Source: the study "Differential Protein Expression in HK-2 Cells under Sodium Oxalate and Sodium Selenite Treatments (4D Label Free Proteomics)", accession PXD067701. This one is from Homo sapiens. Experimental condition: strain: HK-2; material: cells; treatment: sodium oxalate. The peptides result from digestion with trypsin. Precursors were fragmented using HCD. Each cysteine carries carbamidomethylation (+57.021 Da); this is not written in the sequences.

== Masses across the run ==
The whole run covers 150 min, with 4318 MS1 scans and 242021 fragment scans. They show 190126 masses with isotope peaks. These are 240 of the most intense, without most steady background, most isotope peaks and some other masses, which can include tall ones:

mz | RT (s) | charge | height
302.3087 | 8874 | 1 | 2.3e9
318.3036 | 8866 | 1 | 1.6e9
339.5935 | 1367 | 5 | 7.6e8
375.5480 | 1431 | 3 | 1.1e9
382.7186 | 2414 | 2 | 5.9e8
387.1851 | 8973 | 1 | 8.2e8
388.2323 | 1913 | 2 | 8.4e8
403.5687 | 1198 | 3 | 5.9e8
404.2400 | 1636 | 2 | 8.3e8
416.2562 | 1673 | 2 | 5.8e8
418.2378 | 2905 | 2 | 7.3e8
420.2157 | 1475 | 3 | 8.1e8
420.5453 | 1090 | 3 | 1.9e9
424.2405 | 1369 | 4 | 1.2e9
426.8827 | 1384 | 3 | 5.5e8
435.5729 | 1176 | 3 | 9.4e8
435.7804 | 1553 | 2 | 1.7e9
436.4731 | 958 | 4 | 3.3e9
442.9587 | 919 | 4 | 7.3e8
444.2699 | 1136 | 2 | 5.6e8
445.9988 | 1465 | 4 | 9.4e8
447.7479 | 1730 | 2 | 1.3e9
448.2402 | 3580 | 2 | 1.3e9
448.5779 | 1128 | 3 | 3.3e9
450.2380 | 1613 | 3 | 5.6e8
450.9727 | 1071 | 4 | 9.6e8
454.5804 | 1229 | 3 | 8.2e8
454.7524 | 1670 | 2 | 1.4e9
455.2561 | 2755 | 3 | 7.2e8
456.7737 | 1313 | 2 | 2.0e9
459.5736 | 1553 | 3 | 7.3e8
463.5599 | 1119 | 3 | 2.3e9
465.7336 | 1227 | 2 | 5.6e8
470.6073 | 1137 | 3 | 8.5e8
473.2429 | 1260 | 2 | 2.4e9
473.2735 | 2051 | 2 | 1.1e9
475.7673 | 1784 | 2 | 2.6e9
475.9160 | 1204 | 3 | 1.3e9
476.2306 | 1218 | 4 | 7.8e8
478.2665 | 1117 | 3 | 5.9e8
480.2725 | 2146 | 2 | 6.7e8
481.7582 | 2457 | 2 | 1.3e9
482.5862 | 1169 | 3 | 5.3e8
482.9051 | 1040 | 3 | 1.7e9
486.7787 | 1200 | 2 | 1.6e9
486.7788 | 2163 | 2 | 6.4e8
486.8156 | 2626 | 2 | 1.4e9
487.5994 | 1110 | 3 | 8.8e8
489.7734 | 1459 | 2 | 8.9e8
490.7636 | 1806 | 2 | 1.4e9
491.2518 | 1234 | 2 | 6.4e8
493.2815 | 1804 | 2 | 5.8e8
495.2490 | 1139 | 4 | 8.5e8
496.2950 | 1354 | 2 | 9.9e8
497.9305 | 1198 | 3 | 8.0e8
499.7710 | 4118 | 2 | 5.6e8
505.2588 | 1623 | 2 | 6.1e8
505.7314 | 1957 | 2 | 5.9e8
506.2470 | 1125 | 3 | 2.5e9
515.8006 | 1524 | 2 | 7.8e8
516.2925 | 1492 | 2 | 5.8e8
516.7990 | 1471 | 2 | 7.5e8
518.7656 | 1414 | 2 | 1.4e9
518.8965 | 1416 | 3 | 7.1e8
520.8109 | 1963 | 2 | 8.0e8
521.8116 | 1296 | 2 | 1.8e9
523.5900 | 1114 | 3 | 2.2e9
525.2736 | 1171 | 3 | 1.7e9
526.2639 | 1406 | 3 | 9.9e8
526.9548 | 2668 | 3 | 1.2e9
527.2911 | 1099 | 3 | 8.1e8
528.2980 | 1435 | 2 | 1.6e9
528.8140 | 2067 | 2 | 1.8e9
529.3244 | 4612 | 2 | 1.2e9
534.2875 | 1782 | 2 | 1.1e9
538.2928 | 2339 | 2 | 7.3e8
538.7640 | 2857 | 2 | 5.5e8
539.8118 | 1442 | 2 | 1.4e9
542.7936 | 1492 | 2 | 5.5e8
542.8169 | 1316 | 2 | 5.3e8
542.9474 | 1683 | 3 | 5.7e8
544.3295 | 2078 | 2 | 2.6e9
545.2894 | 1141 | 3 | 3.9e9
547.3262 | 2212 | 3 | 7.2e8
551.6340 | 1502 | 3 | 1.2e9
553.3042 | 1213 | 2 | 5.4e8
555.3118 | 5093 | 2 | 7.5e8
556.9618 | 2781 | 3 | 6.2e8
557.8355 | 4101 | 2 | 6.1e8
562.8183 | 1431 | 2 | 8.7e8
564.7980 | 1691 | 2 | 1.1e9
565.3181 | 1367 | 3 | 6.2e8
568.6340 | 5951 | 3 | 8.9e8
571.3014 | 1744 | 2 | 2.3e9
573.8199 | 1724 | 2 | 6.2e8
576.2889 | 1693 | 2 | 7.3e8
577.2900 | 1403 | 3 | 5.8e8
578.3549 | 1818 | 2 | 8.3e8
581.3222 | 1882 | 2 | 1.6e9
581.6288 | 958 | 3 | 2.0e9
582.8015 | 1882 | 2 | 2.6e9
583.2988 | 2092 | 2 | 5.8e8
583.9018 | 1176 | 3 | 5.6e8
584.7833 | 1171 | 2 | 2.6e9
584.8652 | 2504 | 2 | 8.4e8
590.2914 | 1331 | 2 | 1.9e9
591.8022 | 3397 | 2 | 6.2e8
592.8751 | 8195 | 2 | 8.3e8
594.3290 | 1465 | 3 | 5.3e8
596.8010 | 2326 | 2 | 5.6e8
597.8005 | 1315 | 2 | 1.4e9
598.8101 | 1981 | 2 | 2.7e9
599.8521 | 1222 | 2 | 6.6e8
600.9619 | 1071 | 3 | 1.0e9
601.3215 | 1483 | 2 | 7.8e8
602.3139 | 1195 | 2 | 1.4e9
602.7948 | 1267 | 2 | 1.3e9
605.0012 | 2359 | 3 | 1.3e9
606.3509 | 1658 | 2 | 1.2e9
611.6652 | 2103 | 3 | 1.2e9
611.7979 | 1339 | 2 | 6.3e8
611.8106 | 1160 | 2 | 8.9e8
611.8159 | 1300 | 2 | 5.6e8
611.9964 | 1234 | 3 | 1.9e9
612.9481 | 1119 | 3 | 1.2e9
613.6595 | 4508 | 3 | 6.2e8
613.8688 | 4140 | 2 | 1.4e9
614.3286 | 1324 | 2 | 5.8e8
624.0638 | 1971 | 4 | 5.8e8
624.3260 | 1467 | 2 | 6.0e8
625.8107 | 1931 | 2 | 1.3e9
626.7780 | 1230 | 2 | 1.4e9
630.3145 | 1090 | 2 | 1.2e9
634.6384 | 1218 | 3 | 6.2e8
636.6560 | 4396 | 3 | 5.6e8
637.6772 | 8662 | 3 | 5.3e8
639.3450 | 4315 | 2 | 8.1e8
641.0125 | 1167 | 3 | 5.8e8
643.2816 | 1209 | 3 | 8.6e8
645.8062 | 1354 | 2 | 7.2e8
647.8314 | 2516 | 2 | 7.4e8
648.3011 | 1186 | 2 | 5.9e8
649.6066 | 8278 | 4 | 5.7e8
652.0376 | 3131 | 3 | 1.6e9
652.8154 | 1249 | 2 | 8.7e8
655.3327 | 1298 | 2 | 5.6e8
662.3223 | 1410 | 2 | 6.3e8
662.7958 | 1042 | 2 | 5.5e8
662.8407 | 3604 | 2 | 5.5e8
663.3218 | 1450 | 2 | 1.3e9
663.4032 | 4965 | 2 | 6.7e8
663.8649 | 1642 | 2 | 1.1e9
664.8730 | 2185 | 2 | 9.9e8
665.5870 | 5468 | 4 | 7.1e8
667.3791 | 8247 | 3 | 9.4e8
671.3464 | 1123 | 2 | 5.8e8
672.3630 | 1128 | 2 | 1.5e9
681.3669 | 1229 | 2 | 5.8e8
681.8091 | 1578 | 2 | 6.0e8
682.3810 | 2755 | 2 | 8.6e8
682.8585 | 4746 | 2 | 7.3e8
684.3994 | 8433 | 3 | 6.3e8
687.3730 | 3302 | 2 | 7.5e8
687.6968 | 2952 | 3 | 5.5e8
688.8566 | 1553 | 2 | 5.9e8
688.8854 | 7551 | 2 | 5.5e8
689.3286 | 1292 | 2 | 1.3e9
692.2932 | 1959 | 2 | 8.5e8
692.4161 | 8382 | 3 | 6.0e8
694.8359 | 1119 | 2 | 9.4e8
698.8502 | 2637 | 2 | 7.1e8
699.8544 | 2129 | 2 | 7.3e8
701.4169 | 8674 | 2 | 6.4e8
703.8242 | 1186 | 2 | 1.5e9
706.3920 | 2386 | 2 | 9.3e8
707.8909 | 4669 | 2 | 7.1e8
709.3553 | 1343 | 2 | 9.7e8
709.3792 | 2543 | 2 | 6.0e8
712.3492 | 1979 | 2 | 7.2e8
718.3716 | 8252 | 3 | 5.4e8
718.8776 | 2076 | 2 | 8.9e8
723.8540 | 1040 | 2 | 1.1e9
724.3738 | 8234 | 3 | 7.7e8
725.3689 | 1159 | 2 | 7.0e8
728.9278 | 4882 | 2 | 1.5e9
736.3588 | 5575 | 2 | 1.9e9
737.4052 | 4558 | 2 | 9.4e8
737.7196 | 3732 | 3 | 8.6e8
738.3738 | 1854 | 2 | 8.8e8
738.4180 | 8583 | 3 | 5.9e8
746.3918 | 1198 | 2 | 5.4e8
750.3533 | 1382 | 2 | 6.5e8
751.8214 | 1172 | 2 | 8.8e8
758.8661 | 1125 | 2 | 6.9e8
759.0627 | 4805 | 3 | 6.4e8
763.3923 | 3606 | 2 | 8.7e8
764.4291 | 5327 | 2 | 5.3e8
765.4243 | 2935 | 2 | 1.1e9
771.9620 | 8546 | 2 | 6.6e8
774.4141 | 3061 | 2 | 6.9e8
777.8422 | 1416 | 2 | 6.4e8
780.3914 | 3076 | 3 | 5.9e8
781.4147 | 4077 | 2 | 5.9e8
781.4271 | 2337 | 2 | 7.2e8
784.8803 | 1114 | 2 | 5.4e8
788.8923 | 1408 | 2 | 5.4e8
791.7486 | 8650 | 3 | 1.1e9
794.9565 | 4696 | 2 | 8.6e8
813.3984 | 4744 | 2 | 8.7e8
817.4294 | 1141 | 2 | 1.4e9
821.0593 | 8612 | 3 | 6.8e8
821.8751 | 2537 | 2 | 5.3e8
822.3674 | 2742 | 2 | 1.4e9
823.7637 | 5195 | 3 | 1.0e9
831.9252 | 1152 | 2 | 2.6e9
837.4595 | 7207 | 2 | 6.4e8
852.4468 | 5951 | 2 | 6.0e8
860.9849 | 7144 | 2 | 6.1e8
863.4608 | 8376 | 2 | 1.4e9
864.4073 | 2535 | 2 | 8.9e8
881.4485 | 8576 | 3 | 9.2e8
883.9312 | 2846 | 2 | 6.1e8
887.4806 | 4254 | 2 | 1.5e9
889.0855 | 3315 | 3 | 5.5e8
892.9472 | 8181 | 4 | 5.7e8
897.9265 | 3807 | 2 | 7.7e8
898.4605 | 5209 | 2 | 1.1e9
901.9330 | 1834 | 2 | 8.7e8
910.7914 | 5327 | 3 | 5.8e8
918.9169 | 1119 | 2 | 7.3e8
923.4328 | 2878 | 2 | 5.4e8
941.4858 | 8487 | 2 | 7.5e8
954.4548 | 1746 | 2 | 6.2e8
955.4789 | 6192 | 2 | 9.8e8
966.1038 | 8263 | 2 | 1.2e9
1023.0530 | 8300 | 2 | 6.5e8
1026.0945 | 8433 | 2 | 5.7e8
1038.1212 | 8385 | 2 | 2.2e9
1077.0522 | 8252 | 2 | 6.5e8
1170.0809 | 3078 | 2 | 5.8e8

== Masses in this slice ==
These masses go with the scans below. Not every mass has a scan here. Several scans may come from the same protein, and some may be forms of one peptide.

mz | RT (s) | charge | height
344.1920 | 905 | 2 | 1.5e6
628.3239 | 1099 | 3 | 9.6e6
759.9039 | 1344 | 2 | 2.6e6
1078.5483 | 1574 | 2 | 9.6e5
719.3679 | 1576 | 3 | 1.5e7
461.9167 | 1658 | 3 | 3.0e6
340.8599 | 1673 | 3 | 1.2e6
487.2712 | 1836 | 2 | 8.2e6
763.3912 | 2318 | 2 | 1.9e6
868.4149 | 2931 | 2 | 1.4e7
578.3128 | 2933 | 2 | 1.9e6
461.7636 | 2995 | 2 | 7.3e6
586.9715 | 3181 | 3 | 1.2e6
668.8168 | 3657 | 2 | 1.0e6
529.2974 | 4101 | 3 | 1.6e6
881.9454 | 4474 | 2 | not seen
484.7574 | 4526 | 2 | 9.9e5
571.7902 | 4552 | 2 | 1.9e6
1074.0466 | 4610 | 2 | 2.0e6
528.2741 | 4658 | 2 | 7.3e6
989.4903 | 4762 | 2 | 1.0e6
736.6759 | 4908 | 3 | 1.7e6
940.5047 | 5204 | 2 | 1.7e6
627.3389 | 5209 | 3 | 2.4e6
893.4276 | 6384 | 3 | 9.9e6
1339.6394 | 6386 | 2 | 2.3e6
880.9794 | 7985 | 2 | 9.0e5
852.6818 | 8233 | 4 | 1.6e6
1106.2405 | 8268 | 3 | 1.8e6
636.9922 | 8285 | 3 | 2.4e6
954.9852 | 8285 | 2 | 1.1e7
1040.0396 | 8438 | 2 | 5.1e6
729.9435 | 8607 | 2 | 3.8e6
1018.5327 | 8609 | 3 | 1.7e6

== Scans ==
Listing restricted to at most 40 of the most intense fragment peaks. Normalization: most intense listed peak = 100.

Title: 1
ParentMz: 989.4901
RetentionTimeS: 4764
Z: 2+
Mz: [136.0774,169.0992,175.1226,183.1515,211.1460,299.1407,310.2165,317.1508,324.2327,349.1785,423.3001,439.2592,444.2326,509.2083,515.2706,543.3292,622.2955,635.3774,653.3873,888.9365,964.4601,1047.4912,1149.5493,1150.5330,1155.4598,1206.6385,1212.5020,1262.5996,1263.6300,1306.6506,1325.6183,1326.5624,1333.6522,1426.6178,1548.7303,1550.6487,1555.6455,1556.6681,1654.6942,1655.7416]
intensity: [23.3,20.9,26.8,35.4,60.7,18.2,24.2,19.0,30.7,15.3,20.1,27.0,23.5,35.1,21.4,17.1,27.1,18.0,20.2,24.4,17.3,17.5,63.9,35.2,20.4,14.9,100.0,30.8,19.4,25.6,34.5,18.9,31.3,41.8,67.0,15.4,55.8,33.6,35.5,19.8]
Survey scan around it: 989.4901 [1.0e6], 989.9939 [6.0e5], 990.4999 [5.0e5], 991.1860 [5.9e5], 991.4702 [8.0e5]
Fragment annotation: 349.1785 y3 | 509.2083 y4 | 622.2955 y5 | 1155.4598 y9 | 1212.5020 y10 | 1426.6178 y12 | 1555.6455 y13 | 1654.6942 y14 | 211.1460 b2 | 324.2327 b3 | 423.3001 b4 | 653.3873 b6 | 635.3774 b6-18 | 183.1515 a2 | 310.2165 int. PIV | 439.2592 int. PIVE
Ranked matches:
- LPIVETLGCCNVICSDK | 99%

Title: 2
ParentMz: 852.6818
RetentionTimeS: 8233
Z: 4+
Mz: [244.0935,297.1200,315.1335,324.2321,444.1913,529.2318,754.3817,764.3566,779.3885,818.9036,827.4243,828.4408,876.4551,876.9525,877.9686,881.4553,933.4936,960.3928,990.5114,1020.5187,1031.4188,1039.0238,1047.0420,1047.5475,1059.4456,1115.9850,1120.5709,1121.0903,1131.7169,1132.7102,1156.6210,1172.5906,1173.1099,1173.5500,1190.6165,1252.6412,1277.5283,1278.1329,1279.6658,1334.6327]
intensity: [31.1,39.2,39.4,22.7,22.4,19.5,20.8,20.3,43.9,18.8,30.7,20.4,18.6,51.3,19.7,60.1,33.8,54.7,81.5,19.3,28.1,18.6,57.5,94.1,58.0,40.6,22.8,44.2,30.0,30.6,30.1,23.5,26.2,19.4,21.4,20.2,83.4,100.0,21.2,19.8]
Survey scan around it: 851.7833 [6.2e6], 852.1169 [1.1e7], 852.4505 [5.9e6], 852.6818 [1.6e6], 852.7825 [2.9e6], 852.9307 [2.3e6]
Fragment annotation: 1059.4456 y17^2 | 1115.9850 y18^2 | 933.4936 b9-18
Ranked matches:
- VIDGQDLLPLLLGTAQHSDHEFLMHYCER | 60%

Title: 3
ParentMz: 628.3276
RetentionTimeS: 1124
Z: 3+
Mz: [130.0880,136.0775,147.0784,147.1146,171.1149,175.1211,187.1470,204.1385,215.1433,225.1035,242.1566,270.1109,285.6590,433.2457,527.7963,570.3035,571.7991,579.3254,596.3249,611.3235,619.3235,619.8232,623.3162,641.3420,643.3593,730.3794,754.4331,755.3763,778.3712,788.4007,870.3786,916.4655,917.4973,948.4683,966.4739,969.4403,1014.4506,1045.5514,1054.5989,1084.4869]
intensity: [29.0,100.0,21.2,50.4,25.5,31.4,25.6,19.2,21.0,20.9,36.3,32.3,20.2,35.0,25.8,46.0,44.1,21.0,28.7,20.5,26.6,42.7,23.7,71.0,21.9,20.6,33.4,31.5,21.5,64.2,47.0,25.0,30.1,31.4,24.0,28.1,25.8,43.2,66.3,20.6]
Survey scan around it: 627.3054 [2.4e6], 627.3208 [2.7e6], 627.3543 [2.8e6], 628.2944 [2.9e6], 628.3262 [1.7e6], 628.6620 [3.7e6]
Fragment annotation: 147.1146 y1 | 204.1385 y2 | 433.2457 y4 | 570.3035 y5 | 285.6590 y5^2 | 641.3420 y6 | 754.4331 y7 | 917.4973 y8 | 778.3712 y14^2 | 215.1433 b2 | 579.3254 b5 | 966.4739 b9 | 130.0880 y1-17 | 623.3162 y6-18 | 948.4683 b9-18 | 187.1470 a2 | 136.0775 immonium Y
Ranked matches:
- LTLHNNEGSYLAHTQGK | 99%

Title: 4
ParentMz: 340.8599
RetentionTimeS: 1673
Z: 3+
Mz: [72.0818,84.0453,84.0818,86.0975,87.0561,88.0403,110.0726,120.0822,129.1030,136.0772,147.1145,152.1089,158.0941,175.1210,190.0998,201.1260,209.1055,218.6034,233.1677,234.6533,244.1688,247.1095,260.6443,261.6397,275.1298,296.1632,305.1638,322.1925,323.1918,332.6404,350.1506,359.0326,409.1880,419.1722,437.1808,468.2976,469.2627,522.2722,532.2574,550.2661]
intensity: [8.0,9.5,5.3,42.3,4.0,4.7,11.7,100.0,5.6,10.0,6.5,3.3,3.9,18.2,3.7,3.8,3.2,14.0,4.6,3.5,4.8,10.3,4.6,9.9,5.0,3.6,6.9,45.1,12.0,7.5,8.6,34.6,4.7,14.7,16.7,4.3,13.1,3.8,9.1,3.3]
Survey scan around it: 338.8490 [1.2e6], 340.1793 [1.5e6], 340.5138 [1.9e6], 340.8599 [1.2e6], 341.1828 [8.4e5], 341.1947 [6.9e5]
Fragment annotation: nothing assigned
Ranked matches: none found

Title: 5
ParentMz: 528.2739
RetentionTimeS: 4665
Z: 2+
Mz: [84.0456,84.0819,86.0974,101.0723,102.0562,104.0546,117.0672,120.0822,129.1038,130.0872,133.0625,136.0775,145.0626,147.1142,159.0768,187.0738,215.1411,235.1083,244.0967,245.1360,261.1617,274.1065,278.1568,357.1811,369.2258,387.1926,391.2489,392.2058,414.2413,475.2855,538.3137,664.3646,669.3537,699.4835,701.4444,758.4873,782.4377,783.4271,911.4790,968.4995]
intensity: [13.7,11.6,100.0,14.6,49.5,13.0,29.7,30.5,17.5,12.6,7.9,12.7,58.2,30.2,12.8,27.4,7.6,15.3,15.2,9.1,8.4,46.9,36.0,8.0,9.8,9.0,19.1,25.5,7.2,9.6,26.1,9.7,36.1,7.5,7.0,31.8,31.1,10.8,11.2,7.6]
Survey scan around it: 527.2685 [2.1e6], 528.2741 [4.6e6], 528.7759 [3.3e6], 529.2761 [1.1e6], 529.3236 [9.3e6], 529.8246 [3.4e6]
Fragment annotation: 147.1142 y1 | 278.1568 y2 | 538.3137 y4 | 669.3537 y5 | 782.4377 y6 | 911.4790 y7 | 968.4995 y8 | 145.0626 b2 | 274.1065 b3 | 387.1926 b4 | 129.1038 y1-18 | 130.0872 y1-17 | 117.0672 a2 | 159.0768 int. GE-28 | 187.0738 int. GE | 245.1360 int. LM | 261.1617 int. FL | 392.2058 int. LMF | 84.0456 immonium E-18 | 84.0819 immonium K-17 | 86.0974 immonium L/I | 102.0562 immonium E | 104.0546 immonium M | 120.0822 immonium F
Ranked matches:
- SGELMFLMK | 99%

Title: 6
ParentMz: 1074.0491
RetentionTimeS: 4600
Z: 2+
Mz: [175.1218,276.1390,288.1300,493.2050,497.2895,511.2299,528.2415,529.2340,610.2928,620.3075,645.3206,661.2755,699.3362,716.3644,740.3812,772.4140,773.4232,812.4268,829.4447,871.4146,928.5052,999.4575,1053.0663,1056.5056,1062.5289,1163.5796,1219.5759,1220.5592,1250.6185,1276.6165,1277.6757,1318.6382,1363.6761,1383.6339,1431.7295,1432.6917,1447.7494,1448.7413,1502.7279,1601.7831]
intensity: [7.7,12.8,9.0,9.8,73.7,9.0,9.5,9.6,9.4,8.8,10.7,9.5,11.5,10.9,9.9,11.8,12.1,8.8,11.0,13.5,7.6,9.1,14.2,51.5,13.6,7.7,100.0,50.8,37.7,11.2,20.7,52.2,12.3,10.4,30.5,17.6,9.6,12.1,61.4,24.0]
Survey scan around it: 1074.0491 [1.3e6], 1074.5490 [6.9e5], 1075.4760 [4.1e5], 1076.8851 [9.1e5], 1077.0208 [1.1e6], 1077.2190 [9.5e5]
Fragment annotation: 175.1218 y1 | 497.2895 y5 | 740.3812 y7 | 871.4146 y8 | 999.4575 y9 | 1056.5056 y10 | 1219.5759 y11 | 610.2928 y11^2 | 1318.6382 y12 | 1431.7295 y13 | 1502.7279 y14 | 1601.7831 y15 | 645.3206 b6 | 716.3644 b7 | 829.4447 b8 | 928.5052 b9 | 528.2415 b5-18 | 529.2340 b5-17 | 699.3362 b7-17 | 812.4268 b8-17
Ranked matches:
- DATSK(+43.01)VALVYGQMNEPPGAR | 90%

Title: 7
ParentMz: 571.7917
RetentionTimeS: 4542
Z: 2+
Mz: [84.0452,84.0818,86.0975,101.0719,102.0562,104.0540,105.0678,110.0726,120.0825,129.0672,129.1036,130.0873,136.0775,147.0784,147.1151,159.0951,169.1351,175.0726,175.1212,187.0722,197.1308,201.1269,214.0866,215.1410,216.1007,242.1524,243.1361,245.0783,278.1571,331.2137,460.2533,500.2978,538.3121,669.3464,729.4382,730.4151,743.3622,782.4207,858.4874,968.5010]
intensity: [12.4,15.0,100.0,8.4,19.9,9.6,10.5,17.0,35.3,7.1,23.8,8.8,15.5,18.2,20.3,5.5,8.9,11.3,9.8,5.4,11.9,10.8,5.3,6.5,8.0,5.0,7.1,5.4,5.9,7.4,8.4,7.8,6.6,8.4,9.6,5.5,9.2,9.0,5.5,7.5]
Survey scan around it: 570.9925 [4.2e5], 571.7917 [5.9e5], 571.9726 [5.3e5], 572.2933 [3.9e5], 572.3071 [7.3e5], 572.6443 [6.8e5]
Compared with scan 5, the neutral mass is about 87.04 Da heavier. Shared peaks include scan 5's y1, y2, y4, y5, y6 and y8.
Fragment annotation: 147.1151 y1 | 278.1571 y2 | 538.3121 y4 | 669.3464 y5 | 782.4207 y6 | 968.5010 y8 | 175.0726 b2 | 129.1036 y1-18 | 130.0873 y1-17 | 214.0866 b3-18 | 147.0784 a2 | 187.0722 int. GE | 215.1410 int. EL-28 | 243.1361 int. EL | 84.0452 immonium E-18 | 84.0818 immonium K-17 | 86.0975 immonium L/I | 102.0562 immonium E | 104.0540 immonium M | 120.0825 immonium F
Ranked matches:
- SSGELMFLMK | 99%

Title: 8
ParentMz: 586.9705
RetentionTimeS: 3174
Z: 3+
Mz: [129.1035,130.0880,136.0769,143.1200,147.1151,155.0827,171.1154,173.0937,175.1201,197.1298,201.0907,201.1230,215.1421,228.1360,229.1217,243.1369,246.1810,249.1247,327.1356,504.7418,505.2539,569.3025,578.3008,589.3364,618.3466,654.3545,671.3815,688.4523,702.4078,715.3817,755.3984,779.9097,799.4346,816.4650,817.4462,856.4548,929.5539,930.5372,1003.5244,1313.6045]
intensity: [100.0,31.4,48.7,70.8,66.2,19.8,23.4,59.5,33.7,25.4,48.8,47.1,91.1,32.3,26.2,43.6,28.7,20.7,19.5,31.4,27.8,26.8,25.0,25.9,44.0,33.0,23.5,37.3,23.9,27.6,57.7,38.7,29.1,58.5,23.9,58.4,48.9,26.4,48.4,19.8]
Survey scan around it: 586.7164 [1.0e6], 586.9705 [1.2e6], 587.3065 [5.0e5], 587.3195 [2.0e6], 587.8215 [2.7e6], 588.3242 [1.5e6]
Fragment annotation: 147.1151 y1 | 246.1810 y2 | 715.3817 y12^2 | 779.9097 y13^2 | 201.0907 b2 | 129.1035 y1-18 | 130.0880 y1-17 | 173.0937 a2
Ranked matches:
- AEEAEELRLDLEDVK | 90%

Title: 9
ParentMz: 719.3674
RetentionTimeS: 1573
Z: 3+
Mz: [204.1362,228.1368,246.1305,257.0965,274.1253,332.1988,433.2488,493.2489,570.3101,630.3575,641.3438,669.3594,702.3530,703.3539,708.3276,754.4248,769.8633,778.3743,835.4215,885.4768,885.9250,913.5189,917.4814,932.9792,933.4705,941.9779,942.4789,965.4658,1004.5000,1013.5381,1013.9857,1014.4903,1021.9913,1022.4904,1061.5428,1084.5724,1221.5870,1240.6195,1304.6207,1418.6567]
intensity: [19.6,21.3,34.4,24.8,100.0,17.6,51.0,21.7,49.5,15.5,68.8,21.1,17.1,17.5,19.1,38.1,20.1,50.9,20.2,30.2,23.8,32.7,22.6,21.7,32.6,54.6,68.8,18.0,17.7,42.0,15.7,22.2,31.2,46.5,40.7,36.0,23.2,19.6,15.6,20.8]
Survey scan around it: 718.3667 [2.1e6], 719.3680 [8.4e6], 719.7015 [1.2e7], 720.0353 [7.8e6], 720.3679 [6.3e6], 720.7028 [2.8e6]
Relative to scan 3, this peptide measures about 273.12 Da heavier. Shared peaks include scan 3's y2, y4, y5, y6, y7, y8 and y14^2.
Fragment annotation: 204.1362 y2 | 332.1988 y3 | 433.2488 y4 | 570.3101 y5 | 641.3438 y6 | 754.4248 y7 | 917.4814 y8 | 1004.5000 y9 | 1061.5428 y10 | 1304.6207 y12 | 1418.6567 y13 | 778.3743 y14^2 | 941.9779 y17^2 | 1021.9913 y18^2 | 274.1253 b2 | 769.8633 y14-17^2 | 932.9792 y17-18^2 | 933.4705 y17-17^2 | 835.4215 b7-17 | 1221.5870 b11-18 | 246.1305 a2 | 942.4789 y17^2+i | 1022.4904 y18^2+i
Ranked matches:
- LCLTLHNNEGSYLAHTQGK | 99%

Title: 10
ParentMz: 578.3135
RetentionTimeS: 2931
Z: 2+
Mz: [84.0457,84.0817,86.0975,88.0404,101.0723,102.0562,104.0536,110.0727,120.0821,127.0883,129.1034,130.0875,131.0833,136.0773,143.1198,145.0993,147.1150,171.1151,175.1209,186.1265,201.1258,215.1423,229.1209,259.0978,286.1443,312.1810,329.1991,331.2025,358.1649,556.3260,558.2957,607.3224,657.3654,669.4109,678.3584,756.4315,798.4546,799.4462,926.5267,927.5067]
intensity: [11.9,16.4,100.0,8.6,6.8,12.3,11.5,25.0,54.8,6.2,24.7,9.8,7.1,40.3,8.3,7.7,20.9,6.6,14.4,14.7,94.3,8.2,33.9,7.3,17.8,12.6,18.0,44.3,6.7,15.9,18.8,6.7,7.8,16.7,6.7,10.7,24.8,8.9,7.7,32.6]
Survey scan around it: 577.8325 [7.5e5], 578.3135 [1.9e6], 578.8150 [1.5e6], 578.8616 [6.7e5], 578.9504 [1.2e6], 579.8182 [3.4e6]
Fragment annotation: 175.1209 y1 | 329.1991 y3 | 556.3260 y5 | 669.4109 y6 | 798.4546 y7 | 927.5067 y8 | 229.1209 b2 | 358.1649 b3 | 88.0404 a1 | 201.1258 a2 | 143.1198 int. LG-28 | 171.1151 int. LG | 259.0978 int. EE | 84.0457 immonium E-18 | 86.0975 immonium L/I | 102.0562 immonium E
Ranked matches:
- DLEELNLGPR | 99%

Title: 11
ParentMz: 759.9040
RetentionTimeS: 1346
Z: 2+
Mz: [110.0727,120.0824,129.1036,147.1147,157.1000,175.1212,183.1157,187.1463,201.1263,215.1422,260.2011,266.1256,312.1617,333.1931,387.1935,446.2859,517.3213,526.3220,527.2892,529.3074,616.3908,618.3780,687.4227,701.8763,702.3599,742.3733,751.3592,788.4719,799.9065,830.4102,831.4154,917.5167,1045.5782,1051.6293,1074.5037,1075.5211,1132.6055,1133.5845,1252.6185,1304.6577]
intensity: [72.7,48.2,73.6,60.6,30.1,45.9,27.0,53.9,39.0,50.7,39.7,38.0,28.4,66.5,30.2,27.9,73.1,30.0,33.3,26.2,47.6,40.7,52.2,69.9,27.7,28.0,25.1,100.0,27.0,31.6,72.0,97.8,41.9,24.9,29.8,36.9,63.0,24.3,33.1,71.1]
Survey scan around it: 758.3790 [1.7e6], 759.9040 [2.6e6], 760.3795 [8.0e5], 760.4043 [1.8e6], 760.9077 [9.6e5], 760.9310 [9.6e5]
Fragment annotation: 175.1212 y1 | 333.1931 y3 | 517.3213 y5 | 616.3908 y6 | 687.4227 y7 | 788.4719 y8 | 917.5167 y9 | 1045.5782 y10 | 1132.6055 y11 | 1304.6577 y13 | 215.1422 b2 | 387.1935 b4 | 187.1463 a2
Ranked matches:
- ITGDSQETAVAIASR | 99%

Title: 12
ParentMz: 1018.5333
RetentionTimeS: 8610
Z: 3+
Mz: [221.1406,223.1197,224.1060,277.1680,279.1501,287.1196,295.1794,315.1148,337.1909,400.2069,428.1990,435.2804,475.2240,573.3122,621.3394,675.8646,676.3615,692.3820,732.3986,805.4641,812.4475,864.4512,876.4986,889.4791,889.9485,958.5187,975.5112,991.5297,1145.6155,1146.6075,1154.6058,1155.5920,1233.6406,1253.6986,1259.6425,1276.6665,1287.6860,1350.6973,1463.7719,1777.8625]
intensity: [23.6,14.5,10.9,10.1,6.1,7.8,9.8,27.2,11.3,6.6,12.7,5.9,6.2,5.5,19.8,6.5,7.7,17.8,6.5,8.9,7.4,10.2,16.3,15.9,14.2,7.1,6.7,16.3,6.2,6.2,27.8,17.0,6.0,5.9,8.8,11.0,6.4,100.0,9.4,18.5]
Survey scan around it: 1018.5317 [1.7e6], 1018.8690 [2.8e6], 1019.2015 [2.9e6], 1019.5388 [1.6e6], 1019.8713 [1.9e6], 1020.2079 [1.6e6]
Fragment annotation: 435.2804 y3 | 621.3394 y5 | 692.3820 y6 | 805.4641 y7 | 876.4986 y8 | 991.5297 y9 | 1154.6058 y10 | 1350.6973 y12 | 675.8646 y12^2 | 1463.7719 y13 | 732.3986 y13^2 | 1777.8625 y16 | 812.4475 b7 | 975.5112 b8 | 1145.6155 b10 | 573.3122 b10^2 | 1276.6665 b11 | 1259.6425 b11-17 | 315.1148 int. PGC | 428.1990 int. PGCL | 475.2240 int. PVYD | 676.3615 y12^2+i
Ranked matches:
- (+43.01)-WLKGQGVYLGMPGCLPVYDALAGEFIR | 25%
- WLK(+43.01)GQGVYLGMPGCLPVYDALAGEFIR | 10%
The doubt is over which residue is modified.

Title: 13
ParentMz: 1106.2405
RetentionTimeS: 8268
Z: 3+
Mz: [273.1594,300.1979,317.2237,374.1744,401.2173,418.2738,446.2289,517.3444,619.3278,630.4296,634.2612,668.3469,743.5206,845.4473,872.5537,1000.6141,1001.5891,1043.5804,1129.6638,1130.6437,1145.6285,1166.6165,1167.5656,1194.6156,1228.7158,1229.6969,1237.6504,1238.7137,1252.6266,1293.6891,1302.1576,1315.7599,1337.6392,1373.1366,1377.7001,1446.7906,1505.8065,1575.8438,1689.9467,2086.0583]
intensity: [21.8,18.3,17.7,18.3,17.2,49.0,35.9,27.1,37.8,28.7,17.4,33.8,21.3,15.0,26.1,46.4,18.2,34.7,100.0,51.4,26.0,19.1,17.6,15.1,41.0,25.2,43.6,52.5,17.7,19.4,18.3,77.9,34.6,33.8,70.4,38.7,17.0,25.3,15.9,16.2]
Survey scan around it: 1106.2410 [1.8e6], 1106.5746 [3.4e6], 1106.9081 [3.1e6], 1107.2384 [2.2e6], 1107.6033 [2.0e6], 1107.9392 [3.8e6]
Fragment annotation: 317.2237 y3 | 418.2738 y4 | 517.3444 y5 | 630.4296 y6 | 743.5206 y7 | 872.5537 y8 | 1000.6141 y9 | 1129.6638 y10 | 1228.7158 y11 | 1315.7599 y12 | 1446.7906 y13 | 1575.8438 y14 | 273.1594 b2 | 401.2173 b3 | 619.3278 b5 | 1166.6165 b10 | 1237.6504 b11 | 300.1979 y3-17 | 845.4473 y15-17^2 | 1167.5656 y21-17^2 | 374.1744 int. PEF | 634.2612 int. PEFME
Ranked matches:
- TK(+43.01)QFAPIHAEAPEFMEMSVEQEILVTGIK | 90%

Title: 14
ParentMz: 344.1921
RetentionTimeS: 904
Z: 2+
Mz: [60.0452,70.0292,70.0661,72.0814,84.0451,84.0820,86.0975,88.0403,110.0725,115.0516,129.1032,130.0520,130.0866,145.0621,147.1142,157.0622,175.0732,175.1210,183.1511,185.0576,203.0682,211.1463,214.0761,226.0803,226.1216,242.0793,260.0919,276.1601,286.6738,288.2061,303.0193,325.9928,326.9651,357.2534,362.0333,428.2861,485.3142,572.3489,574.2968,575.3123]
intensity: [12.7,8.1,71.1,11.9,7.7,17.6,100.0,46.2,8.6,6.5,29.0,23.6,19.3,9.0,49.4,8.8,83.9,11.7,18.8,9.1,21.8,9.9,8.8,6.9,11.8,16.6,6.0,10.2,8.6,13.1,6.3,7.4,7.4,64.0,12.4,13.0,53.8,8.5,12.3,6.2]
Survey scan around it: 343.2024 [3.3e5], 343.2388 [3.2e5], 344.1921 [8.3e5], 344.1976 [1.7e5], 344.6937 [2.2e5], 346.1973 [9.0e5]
Fragment annotation: 147.1142 y1 | 357.2534 y3 | 428.2861 y4 | 485.3142 y5 | 572.3489 y6 | 286.6738 y6^2 | 203.0682 b2 | 260.0919 b3 | 129.1032 y1-18 | 130.0866 y1-17 | 185.0576 b2-18 | 242.0793 b3-18 | 88.0403 a1 | 175.0732 a2 | 145.0621 int. SG | 183.1511 int. PI-28 | 211.1463 int. PI | 226.1216 int. GAP | 60.0452 immonium S | 70.0661 immonium P | 84.0820 immonium K-17 | 86.0975 immonium L/I
Ranked matches:
- DSGAPIK | 98%

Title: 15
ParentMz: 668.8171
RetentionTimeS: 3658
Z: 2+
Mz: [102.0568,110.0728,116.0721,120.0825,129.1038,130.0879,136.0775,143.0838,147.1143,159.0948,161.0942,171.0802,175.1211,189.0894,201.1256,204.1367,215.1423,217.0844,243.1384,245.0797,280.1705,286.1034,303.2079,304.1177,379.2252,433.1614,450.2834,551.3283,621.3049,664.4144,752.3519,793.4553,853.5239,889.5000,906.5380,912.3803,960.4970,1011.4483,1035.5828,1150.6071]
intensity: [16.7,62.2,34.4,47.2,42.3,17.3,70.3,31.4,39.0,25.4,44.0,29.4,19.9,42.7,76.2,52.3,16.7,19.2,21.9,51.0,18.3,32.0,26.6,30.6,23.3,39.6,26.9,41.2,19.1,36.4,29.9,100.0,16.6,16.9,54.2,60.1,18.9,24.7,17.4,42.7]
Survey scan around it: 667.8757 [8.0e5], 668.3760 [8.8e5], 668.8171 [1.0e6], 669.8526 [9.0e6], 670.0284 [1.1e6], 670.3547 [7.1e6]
Fragment annotation: 175.1211 y1 | 621.3049 y5 | 752.3519 y6 | 912.3803 y7 | 1011.4483 y8 | 102.0568 a1
Ranked matches:
- EPVVCMSDMLR | 90%

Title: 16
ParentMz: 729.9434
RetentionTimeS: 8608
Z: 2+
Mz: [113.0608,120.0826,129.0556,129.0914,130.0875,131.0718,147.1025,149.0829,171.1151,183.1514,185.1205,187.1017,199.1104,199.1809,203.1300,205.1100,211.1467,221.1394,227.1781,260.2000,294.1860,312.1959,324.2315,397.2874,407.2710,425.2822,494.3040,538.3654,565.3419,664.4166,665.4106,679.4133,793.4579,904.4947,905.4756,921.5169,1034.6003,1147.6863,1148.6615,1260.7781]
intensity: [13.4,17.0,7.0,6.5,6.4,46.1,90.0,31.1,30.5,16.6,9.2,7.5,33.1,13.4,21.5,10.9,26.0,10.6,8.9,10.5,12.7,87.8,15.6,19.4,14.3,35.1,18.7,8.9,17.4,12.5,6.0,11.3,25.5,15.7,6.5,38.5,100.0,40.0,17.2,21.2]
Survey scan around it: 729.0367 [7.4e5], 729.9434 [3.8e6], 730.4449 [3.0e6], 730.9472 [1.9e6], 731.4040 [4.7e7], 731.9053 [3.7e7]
Fragment annotation: 260.2000 y2 | 407.2710 y3 | 494.3040 y4 | 565.3419 y5 | 664.4166 y6 | 793.4579 y7 | 921.5169 y8 | 1034.6003 y9 | 1147.6863 y10 | 1260.7781 y11 | 679.4133 y12^2 | 199.1104 b2 | 312.1959 b3 | 425.2822 b4 | 538.3654 b5 | 130.0875 y1-17 | 904.4947 y8-17 | 294.1860 b3-18 | 171.1151 a2 | 397.2874 a4 | 183.1514 int. PL-28 | 211.1467 int. PL | 227.1781 int. LI | 324.2315 int. PLI | 120.0826 immonium F
Ranked matches:
- TPLILQEVASFLK | 99%

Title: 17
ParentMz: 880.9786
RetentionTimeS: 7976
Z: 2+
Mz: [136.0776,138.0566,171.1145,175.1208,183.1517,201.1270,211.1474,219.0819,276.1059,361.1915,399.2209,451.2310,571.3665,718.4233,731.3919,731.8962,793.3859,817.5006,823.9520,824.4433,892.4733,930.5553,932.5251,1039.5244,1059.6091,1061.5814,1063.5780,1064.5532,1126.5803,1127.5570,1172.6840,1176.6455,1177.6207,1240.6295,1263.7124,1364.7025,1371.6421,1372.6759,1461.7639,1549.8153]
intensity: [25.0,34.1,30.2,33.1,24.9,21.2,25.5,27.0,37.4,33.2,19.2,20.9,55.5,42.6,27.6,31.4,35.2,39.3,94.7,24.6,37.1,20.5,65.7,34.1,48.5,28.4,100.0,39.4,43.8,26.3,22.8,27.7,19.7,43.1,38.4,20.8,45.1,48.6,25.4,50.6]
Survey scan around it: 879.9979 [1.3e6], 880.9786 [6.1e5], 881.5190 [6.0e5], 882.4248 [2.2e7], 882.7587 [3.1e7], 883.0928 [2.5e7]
Fragment annotation: 175.1208 y1 | 571.3665 y5 | 718.4233 y6 | 817.5006 y7 | 932.5251 y8 | 1063.5780 y9 | 1176.6455 y10 | 1364.7025 y12 | 1461.7639 y13 | 731.3919 y13^2 | 824.4433 y15^2 | 171.1145 b2 | 731.8962 y13^2+i
Ranked matches:
- IGEPTSLMDVFPTVVR | 99%

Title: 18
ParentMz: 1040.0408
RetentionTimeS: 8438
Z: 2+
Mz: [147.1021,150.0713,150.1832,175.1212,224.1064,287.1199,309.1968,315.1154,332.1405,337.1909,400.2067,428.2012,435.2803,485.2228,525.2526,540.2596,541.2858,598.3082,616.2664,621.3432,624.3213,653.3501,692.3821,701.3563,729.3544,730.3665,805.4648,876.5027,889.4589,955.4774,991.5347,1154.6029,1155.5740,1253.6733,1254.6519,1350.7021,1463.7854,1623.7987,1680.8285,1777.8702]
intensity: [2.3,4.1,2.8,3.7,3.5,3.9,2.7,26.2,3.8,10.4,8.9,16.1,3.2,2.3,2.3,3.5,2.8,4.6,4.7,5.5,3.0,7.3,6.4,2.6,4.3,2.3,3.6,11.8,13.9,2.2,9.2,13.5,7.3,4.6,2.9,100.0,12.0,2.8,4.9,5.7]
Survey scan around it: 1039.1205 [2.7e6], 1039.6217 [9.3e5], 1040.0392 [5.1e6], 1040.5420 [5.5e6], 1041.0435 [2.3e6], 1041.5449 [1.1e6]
Fragment annotation: 175.1212 y1 | 435.2803 y3 | 621.3432 y5 | 692.3821 y6 | 805.4648 y7 | 876.5027 y8 | 991.5347 y9 | 1154.6029 y10 | 1253.6733 y11 | 1350.7021 y12 | 1463.7854 y13 | 1680.8285 y15 | 889.4589 y16^2 | 616.2664 b6 | 729.3544 b7 | 701.3563 a7 | 315.1154 int. PGC | 428.2012 int. PGCL | 525.2526 int. PGCLP | 624.3213 int. PGCLPV
Ranked matches:
- LGMPGCLPVYDALAGEFIR | 99%

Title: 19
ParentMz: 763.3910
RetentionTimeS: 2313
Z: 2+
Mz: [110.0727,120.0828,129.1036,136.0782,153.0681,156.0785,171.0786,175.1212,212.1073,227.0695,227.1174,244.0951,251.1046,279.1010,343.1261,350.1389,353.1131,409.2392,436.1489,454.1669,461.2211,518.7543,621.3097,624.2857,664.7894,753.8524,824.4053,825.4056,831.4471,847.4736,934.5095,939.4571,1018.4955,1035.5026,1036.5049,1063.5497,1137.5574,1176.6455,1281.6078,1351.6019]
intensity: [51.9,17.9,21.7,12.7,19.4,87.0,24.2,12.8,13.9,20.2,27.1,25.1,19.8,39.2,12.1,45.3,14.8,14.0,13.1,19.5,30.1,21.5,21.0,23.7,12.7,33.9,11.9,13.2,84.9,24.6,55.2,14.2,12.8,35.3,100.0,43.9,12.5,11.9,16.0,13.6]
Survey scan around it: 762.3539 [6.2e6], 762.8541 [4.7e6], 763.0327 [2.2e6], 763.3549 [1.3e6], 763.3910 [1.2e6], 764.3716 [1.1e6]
Fragment annotation: 175.1212 y1 | 847.4736 y9 | 934.5095 y10 | 1063.5497 y11 | 1176.6455 y12 | 279.1010 b2 | 350.1389 b3 | 251.1046 a2 | 136.0782 immonium Y
Ranked matches:
- DYALESGGASVISTR | 90%

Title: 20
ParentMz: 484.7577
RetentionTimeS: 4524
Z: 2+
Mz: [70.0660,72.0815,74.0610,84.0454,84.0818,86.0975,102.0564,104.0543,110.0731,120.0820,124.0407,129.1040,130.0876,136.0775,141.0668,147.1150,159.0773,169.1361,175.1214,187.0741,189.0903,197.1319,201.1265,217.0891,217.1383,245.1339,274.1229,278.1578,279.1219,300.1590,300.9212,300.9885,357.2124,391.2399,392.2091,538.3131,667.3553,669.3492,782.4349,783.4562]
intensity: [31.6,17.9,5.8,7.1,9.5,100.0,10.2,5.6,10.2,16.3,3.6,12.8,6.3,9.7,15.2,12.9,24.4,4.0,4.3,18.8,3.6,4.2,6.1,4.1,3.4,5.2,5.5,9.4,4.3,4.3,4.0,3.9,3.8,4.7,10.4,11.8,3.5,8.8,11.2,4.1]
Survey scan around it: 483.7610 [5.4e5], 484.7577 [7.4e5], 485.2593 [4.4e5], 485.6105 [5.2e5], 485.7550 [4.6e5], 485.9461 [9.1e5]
Relative to scan 5, the neutral mass is about 87.03 Da lighter. Shared peaks include that scan's y1, y2, y4, y5 and y6. Moved by the same mass: scan 5's b3 to 187.0741 (b2 here), b4 to 300.1590 (b3 here).
Fragment annotation: 147.1150 y1 | 278.1578 y2 | 391.2399 y3 | 538.3131 y4 | 669.3492 y5 | 782.4349 y6 | 187.0741 b2 | 300.1590 b3 | 129.1040 y1-18 | 130.0876 y1-17 | 159.0773 a2 | 217.1383 int. LM-28 | 245.1339 int. LM | 279.1219 int. MF | 84.0454 immonium E-18 | 84.0818 immonium K-17 | 86.0975 immonium L/I | 102.0564 immonium E | 104.0543 immonium M | 120.0820 immonium F
Ranked matches:
- GELMFLMK | 99%

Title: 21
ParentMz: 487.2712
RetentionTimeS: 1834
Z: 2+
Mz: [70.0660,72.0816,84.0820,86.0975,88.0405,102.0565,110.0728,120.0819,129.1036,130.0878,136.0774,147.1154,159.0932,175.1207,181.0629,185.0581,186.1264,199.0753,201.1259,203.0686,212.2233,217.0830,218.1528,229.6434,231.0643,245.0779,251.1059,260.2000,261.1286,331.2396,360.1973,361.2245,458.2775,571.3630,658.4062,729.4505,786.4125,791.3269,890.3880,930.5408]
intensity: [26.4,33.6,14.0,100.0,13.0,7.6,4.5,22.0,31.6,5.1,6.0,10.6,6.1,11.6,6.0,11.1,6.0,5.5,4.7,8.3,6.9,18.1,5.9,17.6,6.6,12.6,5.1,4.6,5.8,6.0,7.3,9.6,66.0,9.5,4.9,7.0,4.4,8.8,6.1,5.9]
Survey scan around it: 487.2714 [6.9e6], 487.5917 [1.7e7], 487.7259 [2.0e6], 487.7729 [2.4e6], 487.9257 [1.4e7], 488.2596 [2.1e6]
Fragment annotation: 147.1154 y1 | 218.1528 y2 | 331.2396 y3 | 658.4062 y6 | 729.4505 y7 | 245.0779 b2 | 129.1036 y1-18 | 130.0878 y1-17 | 201.1259 y2-17 | 88.0405 a1 | 217.0830 a2 | 72.0816 immonium V | 84.0820 immonium K-17 | 86.0975 immonium L/I | 102.0565 immonium E
Ranked matches:
- DEADLVLAK | 80%

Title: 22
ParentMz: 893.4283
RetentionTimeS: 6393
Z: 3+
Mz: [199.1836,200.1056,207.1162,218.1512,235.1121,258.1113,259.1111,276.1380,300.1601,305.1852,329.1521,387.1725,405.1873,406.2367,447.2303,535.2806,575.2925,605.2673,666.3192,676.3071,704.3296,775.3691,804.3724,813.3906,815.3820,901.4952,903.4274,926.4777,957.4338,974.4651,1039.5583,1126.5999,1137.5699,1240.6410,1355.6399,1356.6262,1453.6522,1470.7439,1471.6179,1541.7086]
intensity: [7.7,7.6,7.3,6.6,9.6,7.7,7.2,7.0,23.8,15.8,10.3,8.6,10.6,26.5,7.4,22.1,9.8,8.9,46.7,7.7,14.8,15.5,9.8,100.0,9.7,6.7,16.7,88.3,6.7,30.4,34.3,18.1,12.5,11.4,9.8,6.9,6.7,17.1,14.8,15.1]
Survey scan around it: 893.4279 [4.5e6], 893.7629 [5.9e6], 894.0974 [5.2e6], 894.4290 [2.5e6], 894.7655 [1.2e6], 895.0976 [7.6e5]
Fragment annotation: 218.1512 y2 | 305.1852 y3 | 406.2367 y4 | 535.2806 y5 | 666.3192 y6 | 813.3906 y7 | 926.4777 y8 | 1039.5583 y9 | 1126.5999 y10 | 1240.6410 y11 | 1355.6399 y12 | 1541.7086 y14 | 300.1601 b3 | 447.2303 b4 | 575.2925 b5 | 704.3296 b6 | 775.3691 b7 | 903.4274 b8 | 974.4651 b9 | 1453.6522 y13-17 | 957.4338 b9-17 | 200.1056 int. AQ | 207.1162 int. AY-28 | 235.1121 int. AY | 258.1113 int. QE | 276.1380 int. FQ
Ranked matches:
- AVEFQEAQAYADDNSLLFMETSAK | 99%

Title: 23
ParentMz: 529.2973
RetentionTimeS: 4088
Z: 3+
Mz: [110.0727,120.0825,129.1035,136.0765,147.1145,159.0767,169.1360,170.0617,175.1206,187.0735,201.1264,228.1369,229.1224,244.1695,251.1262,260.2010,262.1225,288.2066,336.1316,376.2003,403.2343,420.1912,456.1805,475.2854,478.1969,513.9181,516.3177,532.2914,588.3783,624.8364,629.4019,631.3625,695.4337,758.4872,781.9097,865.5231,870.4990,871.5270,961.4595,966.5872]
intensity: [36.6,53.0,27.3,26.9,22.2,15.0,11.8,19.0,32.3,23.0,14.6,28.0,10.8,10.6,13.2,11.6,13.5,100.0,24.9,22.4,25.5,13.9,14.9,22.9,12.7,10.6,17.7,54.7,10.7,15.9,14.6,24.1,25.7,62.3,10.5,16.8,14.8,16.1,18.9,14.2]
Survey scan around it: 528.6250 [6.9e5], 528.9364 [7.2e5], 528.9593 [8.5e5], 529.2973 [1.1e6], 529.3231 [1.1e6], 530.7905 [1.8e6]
Fragment annotation: 147.1145 y1 | 260.2010 y2 | 695.4337 y6 | 966.5872 y9 | 228.1369 b3 | 129.1035 y1-18 | 475.2854 y9-17^2 | 420.1912 int. FNTG | 110.0727 immonium H | 120.0825 immonium F
Ranked matches:
- GGLMFNTGIGQHILK | 90%

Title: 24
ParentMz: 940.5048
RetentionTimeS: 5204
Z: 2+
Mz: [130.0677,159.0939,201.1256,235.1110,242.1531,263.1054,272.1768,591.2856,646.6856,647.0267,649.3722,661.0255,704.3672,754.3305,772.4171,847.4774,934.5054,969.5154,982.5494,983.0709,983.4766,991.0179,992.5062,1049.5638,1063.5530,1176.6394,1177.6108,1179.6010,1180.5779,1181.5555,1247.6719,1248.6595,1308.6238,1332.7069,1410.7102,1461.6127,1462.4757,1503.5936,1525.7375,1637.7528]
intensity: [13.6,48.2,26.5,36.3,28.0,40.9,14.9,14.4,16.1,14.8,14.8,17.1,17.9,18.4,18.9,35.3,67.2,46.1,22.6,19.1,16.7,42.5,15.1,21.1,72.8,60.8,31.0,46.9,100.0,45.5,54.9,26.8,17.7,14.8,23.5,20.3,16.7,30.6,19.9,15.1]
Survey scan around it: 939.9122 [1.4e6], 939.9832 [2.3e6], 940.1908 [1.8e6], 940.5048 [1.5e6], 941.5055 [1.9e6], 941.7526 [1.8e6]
Compared with scan 19, the neutral mass is about 354.23 Da heavier. Recurring here: scan 19's y9, y10, y11 and y12. Moved by the same mass: that scan's b3 to 704.3672 (b7 here).
Fragment annotation: 847.4774 y9 | 934.5054 y10 | 1063.5530 y11 | 1176.6394 y12 | 1247.6719 y13 | 1410.7102 y14 | 1525.7375 y15 | 704.3672 b7 | 242.1531 int. GLA
Ranked matches:
- IGLADYALESGGASVISTR | 90%

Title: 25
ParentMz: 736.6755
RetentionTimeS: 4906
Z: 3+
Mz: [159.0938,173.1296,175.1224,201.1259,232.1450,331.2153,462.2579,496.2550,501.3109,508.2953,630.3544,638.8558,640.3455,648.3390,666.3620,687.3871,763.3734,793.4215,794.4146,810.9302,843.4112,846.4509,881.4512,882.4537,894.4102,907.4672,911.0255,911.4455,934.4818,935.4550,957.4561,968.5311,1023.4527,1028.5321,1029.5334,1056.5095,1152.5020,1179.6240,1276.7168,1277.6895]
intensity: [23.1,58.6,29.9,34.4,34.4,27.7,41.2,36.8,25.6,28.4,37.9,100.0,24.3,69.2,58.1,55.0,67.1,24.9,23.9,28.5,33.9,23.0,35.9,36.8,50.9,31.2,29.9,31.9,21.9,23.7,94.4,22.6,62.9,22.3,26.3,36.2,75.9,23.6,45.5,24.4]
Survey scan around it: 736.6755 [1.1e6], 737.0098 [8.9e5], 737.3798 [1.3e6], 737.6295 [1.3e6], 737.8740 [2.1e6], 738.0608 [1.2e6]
Fragment annotation: 175.1224 y1 | 232.1450 y2 | 331.2153 y3 | 462.2579 y4 | 648.3390 y5 | 763.3734 y6 | 894.4102 y7 | 1023.4527 y8 | 1152.5020 y9 | 201.1259 b2 | 508.2953 b5 | 843.4112 b8 | 957.4561 b9 | 173.1296 a2 | 159.0938 immonium W
Ranked matches:
- SLHGLYGDNVEEMDWMVGR | 99%

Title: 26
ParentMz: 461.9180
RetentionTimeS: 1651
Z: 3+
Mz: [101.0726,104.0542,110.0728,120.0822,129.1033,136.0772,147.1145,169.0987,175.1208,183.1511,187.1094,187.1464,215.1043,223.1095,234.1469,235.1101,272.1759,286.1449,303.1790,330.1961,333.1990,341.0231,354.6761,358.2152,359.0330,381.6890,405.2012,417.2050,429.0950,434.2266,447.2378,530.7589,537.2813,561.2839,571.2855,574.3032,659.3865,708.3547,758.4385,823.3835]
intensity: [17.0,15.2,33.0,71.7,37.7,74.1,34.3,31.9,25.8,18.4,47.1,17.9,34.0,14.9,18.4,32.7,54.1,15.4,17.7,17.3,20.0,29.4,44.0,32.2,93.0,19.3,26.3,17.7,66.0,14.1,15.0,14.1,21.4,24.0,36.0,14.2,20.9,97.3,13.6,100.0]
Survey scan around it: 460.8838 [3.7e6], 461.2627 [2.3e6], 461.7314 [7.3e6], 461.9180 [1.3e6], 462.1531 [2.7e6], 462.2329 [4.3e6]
Fragment annotation: 175.1208 y1 | 272.1759 y2 | 574.3032 y5 | 530.7589 y8^2 | 183.1511 a2 | 110.0728 immonium H | 136.0772 immonium Y
Ranked matches:
- IPLWYHSQSPR | 40%

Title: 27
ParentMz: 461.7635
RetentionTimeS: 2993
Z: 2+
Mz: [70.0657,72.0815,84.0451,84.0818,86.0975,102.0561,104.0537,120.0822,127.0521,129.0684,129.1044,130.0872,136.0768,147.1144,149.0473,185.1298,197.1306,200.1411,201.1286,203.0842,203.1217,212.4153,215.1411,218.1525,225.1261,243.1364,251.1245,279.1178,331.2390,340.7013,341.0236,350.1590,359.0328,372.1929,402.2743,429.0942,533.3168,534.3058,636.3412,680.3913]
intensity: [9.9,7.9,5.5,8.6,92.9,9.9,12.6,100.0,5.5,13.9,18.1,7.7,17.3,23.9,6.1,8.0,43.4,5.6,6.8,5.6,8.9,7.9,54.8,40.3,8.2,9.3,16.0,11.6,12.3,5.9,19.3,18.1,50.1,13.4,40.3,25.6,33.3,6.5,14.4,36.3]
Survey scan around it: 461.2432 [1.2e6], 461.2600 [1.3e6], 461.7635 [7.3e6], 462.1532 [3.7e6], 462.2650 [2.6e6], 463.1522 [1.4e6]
Fragment annotation: 147.1144 y1 | 218.1525 y2 | 331.2390 y3 | 402.2743 y4 | 533.3168 y5 | 680.3913 y6 | 340.7013 y6^2 | 243.1364 b2 | 129.1044 y1-18 | 130.0872 y1-17 | 200.1411 y2-18 | 201.1286 y2-17 | 225.1261 b2-18 | 372.1929 b3-18 | 102.0561 a1 | 215.1411 a2 | 185.1298 int. AI | 251.1245 int. FM-28 | 279.1178 int. FM | 350.1590 int. FMA | 84.0451 immonium E-18 | 84.0818 immonium K-17 | 86.0975 immonium L/I | 104.0537 immonium M | 120.0822 immonium F
Ranked matches:
- EIFMAIAK | 99%

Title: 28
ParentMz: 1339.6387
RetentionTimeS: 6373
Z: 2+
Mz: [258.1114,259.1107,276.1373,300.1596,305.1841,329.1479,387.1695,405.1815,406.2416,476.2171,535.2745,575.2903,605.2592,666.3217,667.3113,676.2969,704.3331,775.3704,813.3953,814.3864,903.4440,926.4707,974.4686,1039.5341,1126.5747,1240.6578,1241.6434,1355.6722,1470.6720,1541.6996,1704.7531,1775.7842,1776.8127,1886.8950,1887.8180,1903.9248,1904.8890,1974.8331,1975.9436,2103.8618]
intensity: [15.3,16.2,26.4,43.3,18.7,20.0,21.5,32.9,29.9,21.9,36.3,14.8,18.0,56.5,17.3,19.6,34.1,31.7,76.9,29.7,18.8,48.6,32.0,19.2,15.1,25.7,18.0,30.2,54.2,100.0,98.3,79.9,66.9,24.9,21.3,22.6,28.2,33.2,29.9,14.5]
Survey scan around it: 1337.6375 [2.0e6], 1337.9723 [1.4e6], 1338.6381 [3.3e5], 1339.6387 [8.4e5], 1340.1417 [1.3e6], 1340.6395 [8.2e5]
Same neutral mass as scan 22, in a different charge state and at about the same time. Shared peaks include scan 22's b9, y3, y5, y6, y7, y8, y10 and y14.
Fragment annotation: 305.1841 y3 | 535.2745 y5 | 666.3217 y6 | 813.3953 y7 | 926.4707 y8 | 1039.5341 y9 | 1126.5747 y10 | 1355.6722 y12 | 1470.6720 y13 | 1541.6996 y14 | 1704.7531 y15 | 1775.7842 y16 | 1903.9248 y17 | 300.1596 b3 | 575.2903 b5 | 704.3331 b6 | 775.3704 b7 | 903.4440 b8 | 974.4686 b9 | 1886.8950 y17-17 | 258.1114 int. QE | 276.1373 int. FQ | 329.1479 int. QEA | 387.1695 int. EFQ-18 | 405.1815 int. EFQ | 476.2171 int. FQEA
Ranked matches:
- AVEFQEAQAYADDNSLLFMETSAK | 99%

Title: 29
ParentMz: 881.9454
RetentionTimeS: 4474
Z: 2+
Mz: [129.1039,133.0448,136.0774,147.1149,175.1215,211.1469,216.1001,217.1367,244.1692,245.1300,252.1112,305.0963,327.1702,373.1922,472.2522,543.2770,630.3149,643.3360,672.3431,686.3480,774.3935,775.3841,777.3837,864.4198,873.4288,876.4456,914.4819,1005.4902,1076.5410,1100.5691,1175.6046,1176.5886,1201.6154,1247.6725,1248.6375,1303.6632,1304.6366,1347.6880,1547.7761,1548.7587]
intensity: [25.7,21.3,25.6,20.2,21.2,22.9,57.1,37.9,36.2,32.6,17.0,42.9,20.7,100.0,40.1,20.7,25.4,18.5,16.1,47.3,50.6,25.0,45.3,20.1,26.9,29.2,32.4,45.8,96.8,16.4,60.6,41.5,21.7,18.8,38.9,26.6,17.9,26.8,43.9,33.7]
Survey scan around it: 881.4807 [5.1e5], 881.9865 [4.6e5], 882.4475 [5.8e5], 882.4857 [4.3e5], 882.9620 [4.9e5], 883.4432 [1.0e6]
Fragment annotation: 147.1149 y1 | 630.3149 y6 | 777.3837 y7 | 876.4456 y8 | 1005.4902 y9 | 1076.5410 y10 | 1175.6046 y11 | 1303.6632 y12 | 1547.7761 y14 | 774.3935 y14^2 | 216.1001 b2 | 129.1039 y1-18 | 643.3360 y12-18^2 | 873.4288 prec-17^2 | 373.1922 int. QPF | 672.3431 int. PFQVAE
Ranked matches:
- SQPFQVAEVFTGHMGK | 99%

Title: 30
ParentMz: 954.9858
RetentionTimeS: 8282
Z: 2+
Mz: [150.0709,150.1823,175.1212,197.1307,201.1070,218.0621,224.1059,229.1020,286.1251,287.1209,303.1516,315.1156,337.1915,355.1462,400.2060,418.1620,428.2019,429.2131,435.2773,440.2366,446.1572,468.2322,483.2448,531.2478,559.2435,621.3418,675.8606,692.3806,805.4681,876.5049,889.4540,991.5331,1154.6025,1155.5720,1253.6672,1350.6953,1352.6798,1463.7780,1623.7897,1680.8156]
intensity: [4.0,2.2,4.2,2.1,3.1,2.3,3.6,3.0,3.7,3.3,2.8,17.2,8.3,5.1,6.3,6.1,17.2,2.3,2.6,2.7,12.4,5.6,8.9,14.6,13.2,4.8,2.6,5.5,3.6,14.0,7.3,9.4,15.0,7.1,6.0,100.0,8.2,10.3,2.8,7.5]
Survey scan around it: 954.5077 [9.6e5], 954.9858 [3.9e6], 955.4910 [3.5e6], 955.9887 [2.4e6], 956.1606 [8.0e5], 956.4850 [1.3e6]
Against scan 18, the neutral mass is about 170.11 Da lighter. Shared peaks include scan 18's y5, y6, y7, y8, y9, y10, y11 and y16^2. Moved by the same mass: scan 18's b6 to 446.1572 (b4 here), b7 to 559.2435 (b5 here).
Fragment annotation: 175.1212 y1 | 435.2773 y3 | 621.3418 y5 | 692.3806 y6 | 805.4681 y7 | 876.5049 y8 | 991.5331 y9 | 1154.6025 y10 | 1253.6672 y11 | 675.8606 y12^2 | 889.4540 y16^2 | 229.1020 b2 | 286.1251 b3 | 446.1572 b4 | 559.2435 b5 | 201.1070 a2 | 418.1620 a4 | 531.2478 a5 | 197.1307 int. PV | 218.0621 int. GC | 315.1156 int. PGC | 428.2019 int. PGCL
Ranked matches:
- MPGCLPVYDALAGEFIR | 99%

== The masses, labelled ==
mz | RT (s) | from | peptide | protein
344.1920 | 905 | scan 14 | DSGAPIK | ATP5F1B
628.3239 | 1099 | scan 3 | LTLHNNEGSYLAHTQGK | SF3A2
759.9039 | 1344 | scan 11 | ITGDSQETAVAIASR | ATP2C1
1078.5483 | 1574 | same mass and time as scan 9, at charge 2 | LCLTLHNNEGSYLAHTQGK | SF3A2
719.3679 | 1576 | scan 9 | LCLTLHNNEGSYLAHTQGK | SF3A2
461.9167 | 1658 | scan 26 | IPLWYHSQSPR (only a guess) | SUN2, if the peptide is right
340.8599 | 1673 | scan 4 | unknown | -
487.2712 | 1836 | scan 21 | DEADLVLAK (uncertain) | CBX3 (or a close relative), if the peptide is right
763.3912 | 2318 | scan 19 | DYALESGGASVISTR | SUN2
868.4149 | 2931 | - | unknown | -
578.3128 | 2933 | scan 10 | DLEELNLGPR | ARFIP1
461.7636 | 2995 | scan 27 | EIFMAIAK | RAB5C (or a close relative)
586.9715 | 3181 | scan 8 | AEEAEELRLDLEDVK | TMF1
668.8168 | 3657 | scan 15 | EPVVCMSDMLR | VPS4A
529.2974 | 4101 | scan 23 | GGLMFNTGIGQHILK | DIMT1
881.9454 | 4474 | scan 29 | SQPFQVAEVFTGHMGK | ATP5F1B
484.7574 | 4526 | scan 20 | GELMFLMK | CBX3 (or a close relative)
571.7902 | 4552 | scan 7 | SSGELMFLMK | CBX3 (or a close relative)
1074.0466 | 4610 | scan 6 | DATSK(+43.01)VALVYGQMNEPPGAR | ATP5F1B
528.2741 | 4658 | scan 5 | SGELMFLMK | CBX3 (or a close relative)
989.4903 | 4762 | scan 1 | LPIVETLGCCNVICSDK | ATP2C1
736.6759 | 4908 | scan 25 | SLHGLYGDNVEEMDWMVGR | ARSL
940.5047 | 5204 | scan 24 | IGLADYALESGGASVISTR | SUN2
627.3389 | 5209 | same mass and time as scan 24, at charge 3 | IGLADYALESGGASVISTR | SUN2
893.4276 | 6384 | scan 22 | AVEFQEAQAYADDNSLLFMETSAK | RAB5C
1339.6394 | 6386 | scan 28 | AVEFQEAQAYADDNSLLFMETSAK | RAB5C
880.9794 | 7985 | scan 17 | IGEPTSLMDVFPTVVR | ARSL
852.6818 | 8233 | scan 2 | VIDGQDLLPLLLGTAQHSDHEFLMHYCER (uncertain) | ARSL, if the peptide is right
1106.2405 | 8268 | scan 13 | TK(+43.01)QFAPIHAEAPEFMEMSVEQEILVTGIK | ATP5F1B
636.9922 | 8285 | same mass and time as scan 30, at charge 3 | MPGCLPVYDALAGEFIR | ERP29
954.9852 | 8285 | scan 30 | MPGCLPVYDALAGEFIR | ERP29
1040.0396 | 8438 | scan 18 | LGMPGCLPVYDALAGEFIR | ERP29
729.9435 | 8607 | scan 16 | TPLILQEVASFLK | ARSL
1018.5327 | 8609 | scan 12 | (+43.01)-WLKGQGVYLGMPGCLPVYDALAGEFIR (only a guess) | ERP29, if the peptide is right

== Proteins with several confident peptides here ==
- Scans 1 and 11: 2 peptides of Calcium-transporting ATPase type 2C member 1 (ATP2C1, P98194). These scans cover residues 335-351 and 569-583 of its 919 residues.
- Scans 3 and 9: 2 peptides of Splicing factor 3A subunit 2 (SF3A2, Q15428). These scans cover residues 58-76 of its 464 residues.
- Scans 5, 7 and 20: 3 peptides of Chromobox protein homolog 3 (CBX3, Q13185). These scans cover residues 132-141 of its 183 residues. Each could also come from a close relative. Scan 21 may belong here too.
- Scans 6, 13, 14 and 29: 4 peptides of ATP synthase F(1) complex subunit beta, mitochondrial (ATP5F1B, P06576). These scans cover residues 127-133, 160-188, 260-279 and 465-480 of its 529 residues.
- Scans 16, 17 and 25: 3 peptides of Arylsulfatase L (ARSL, P51690). These scans cover residues 272-284, 314-332 and 405-420 of its 589 residues. Scan 2 may belong here too.
- Scans 18 and 30: 2 peptides of Endoplasmic reticulum resident protein 29 (ERP29, P30040). These scans cover residues 152-170 of its 261 residues. Scan 12 may belong here too.
- Scans 19 and 24: 2 peptides of SUN domain-containing protein 2 (SUN2, Q9UH99). These scans cover residues 544-562 of its 717 residues. Scan 26 may belong here too.
- Scans 22, 27 and 28: 2 peptides of Ras-related protein Rab-5C (RAB5C, P51148). These scans cover residues 143-166 and 173-180 of its 216 residues. 1 of the peptides could also come from a close relative.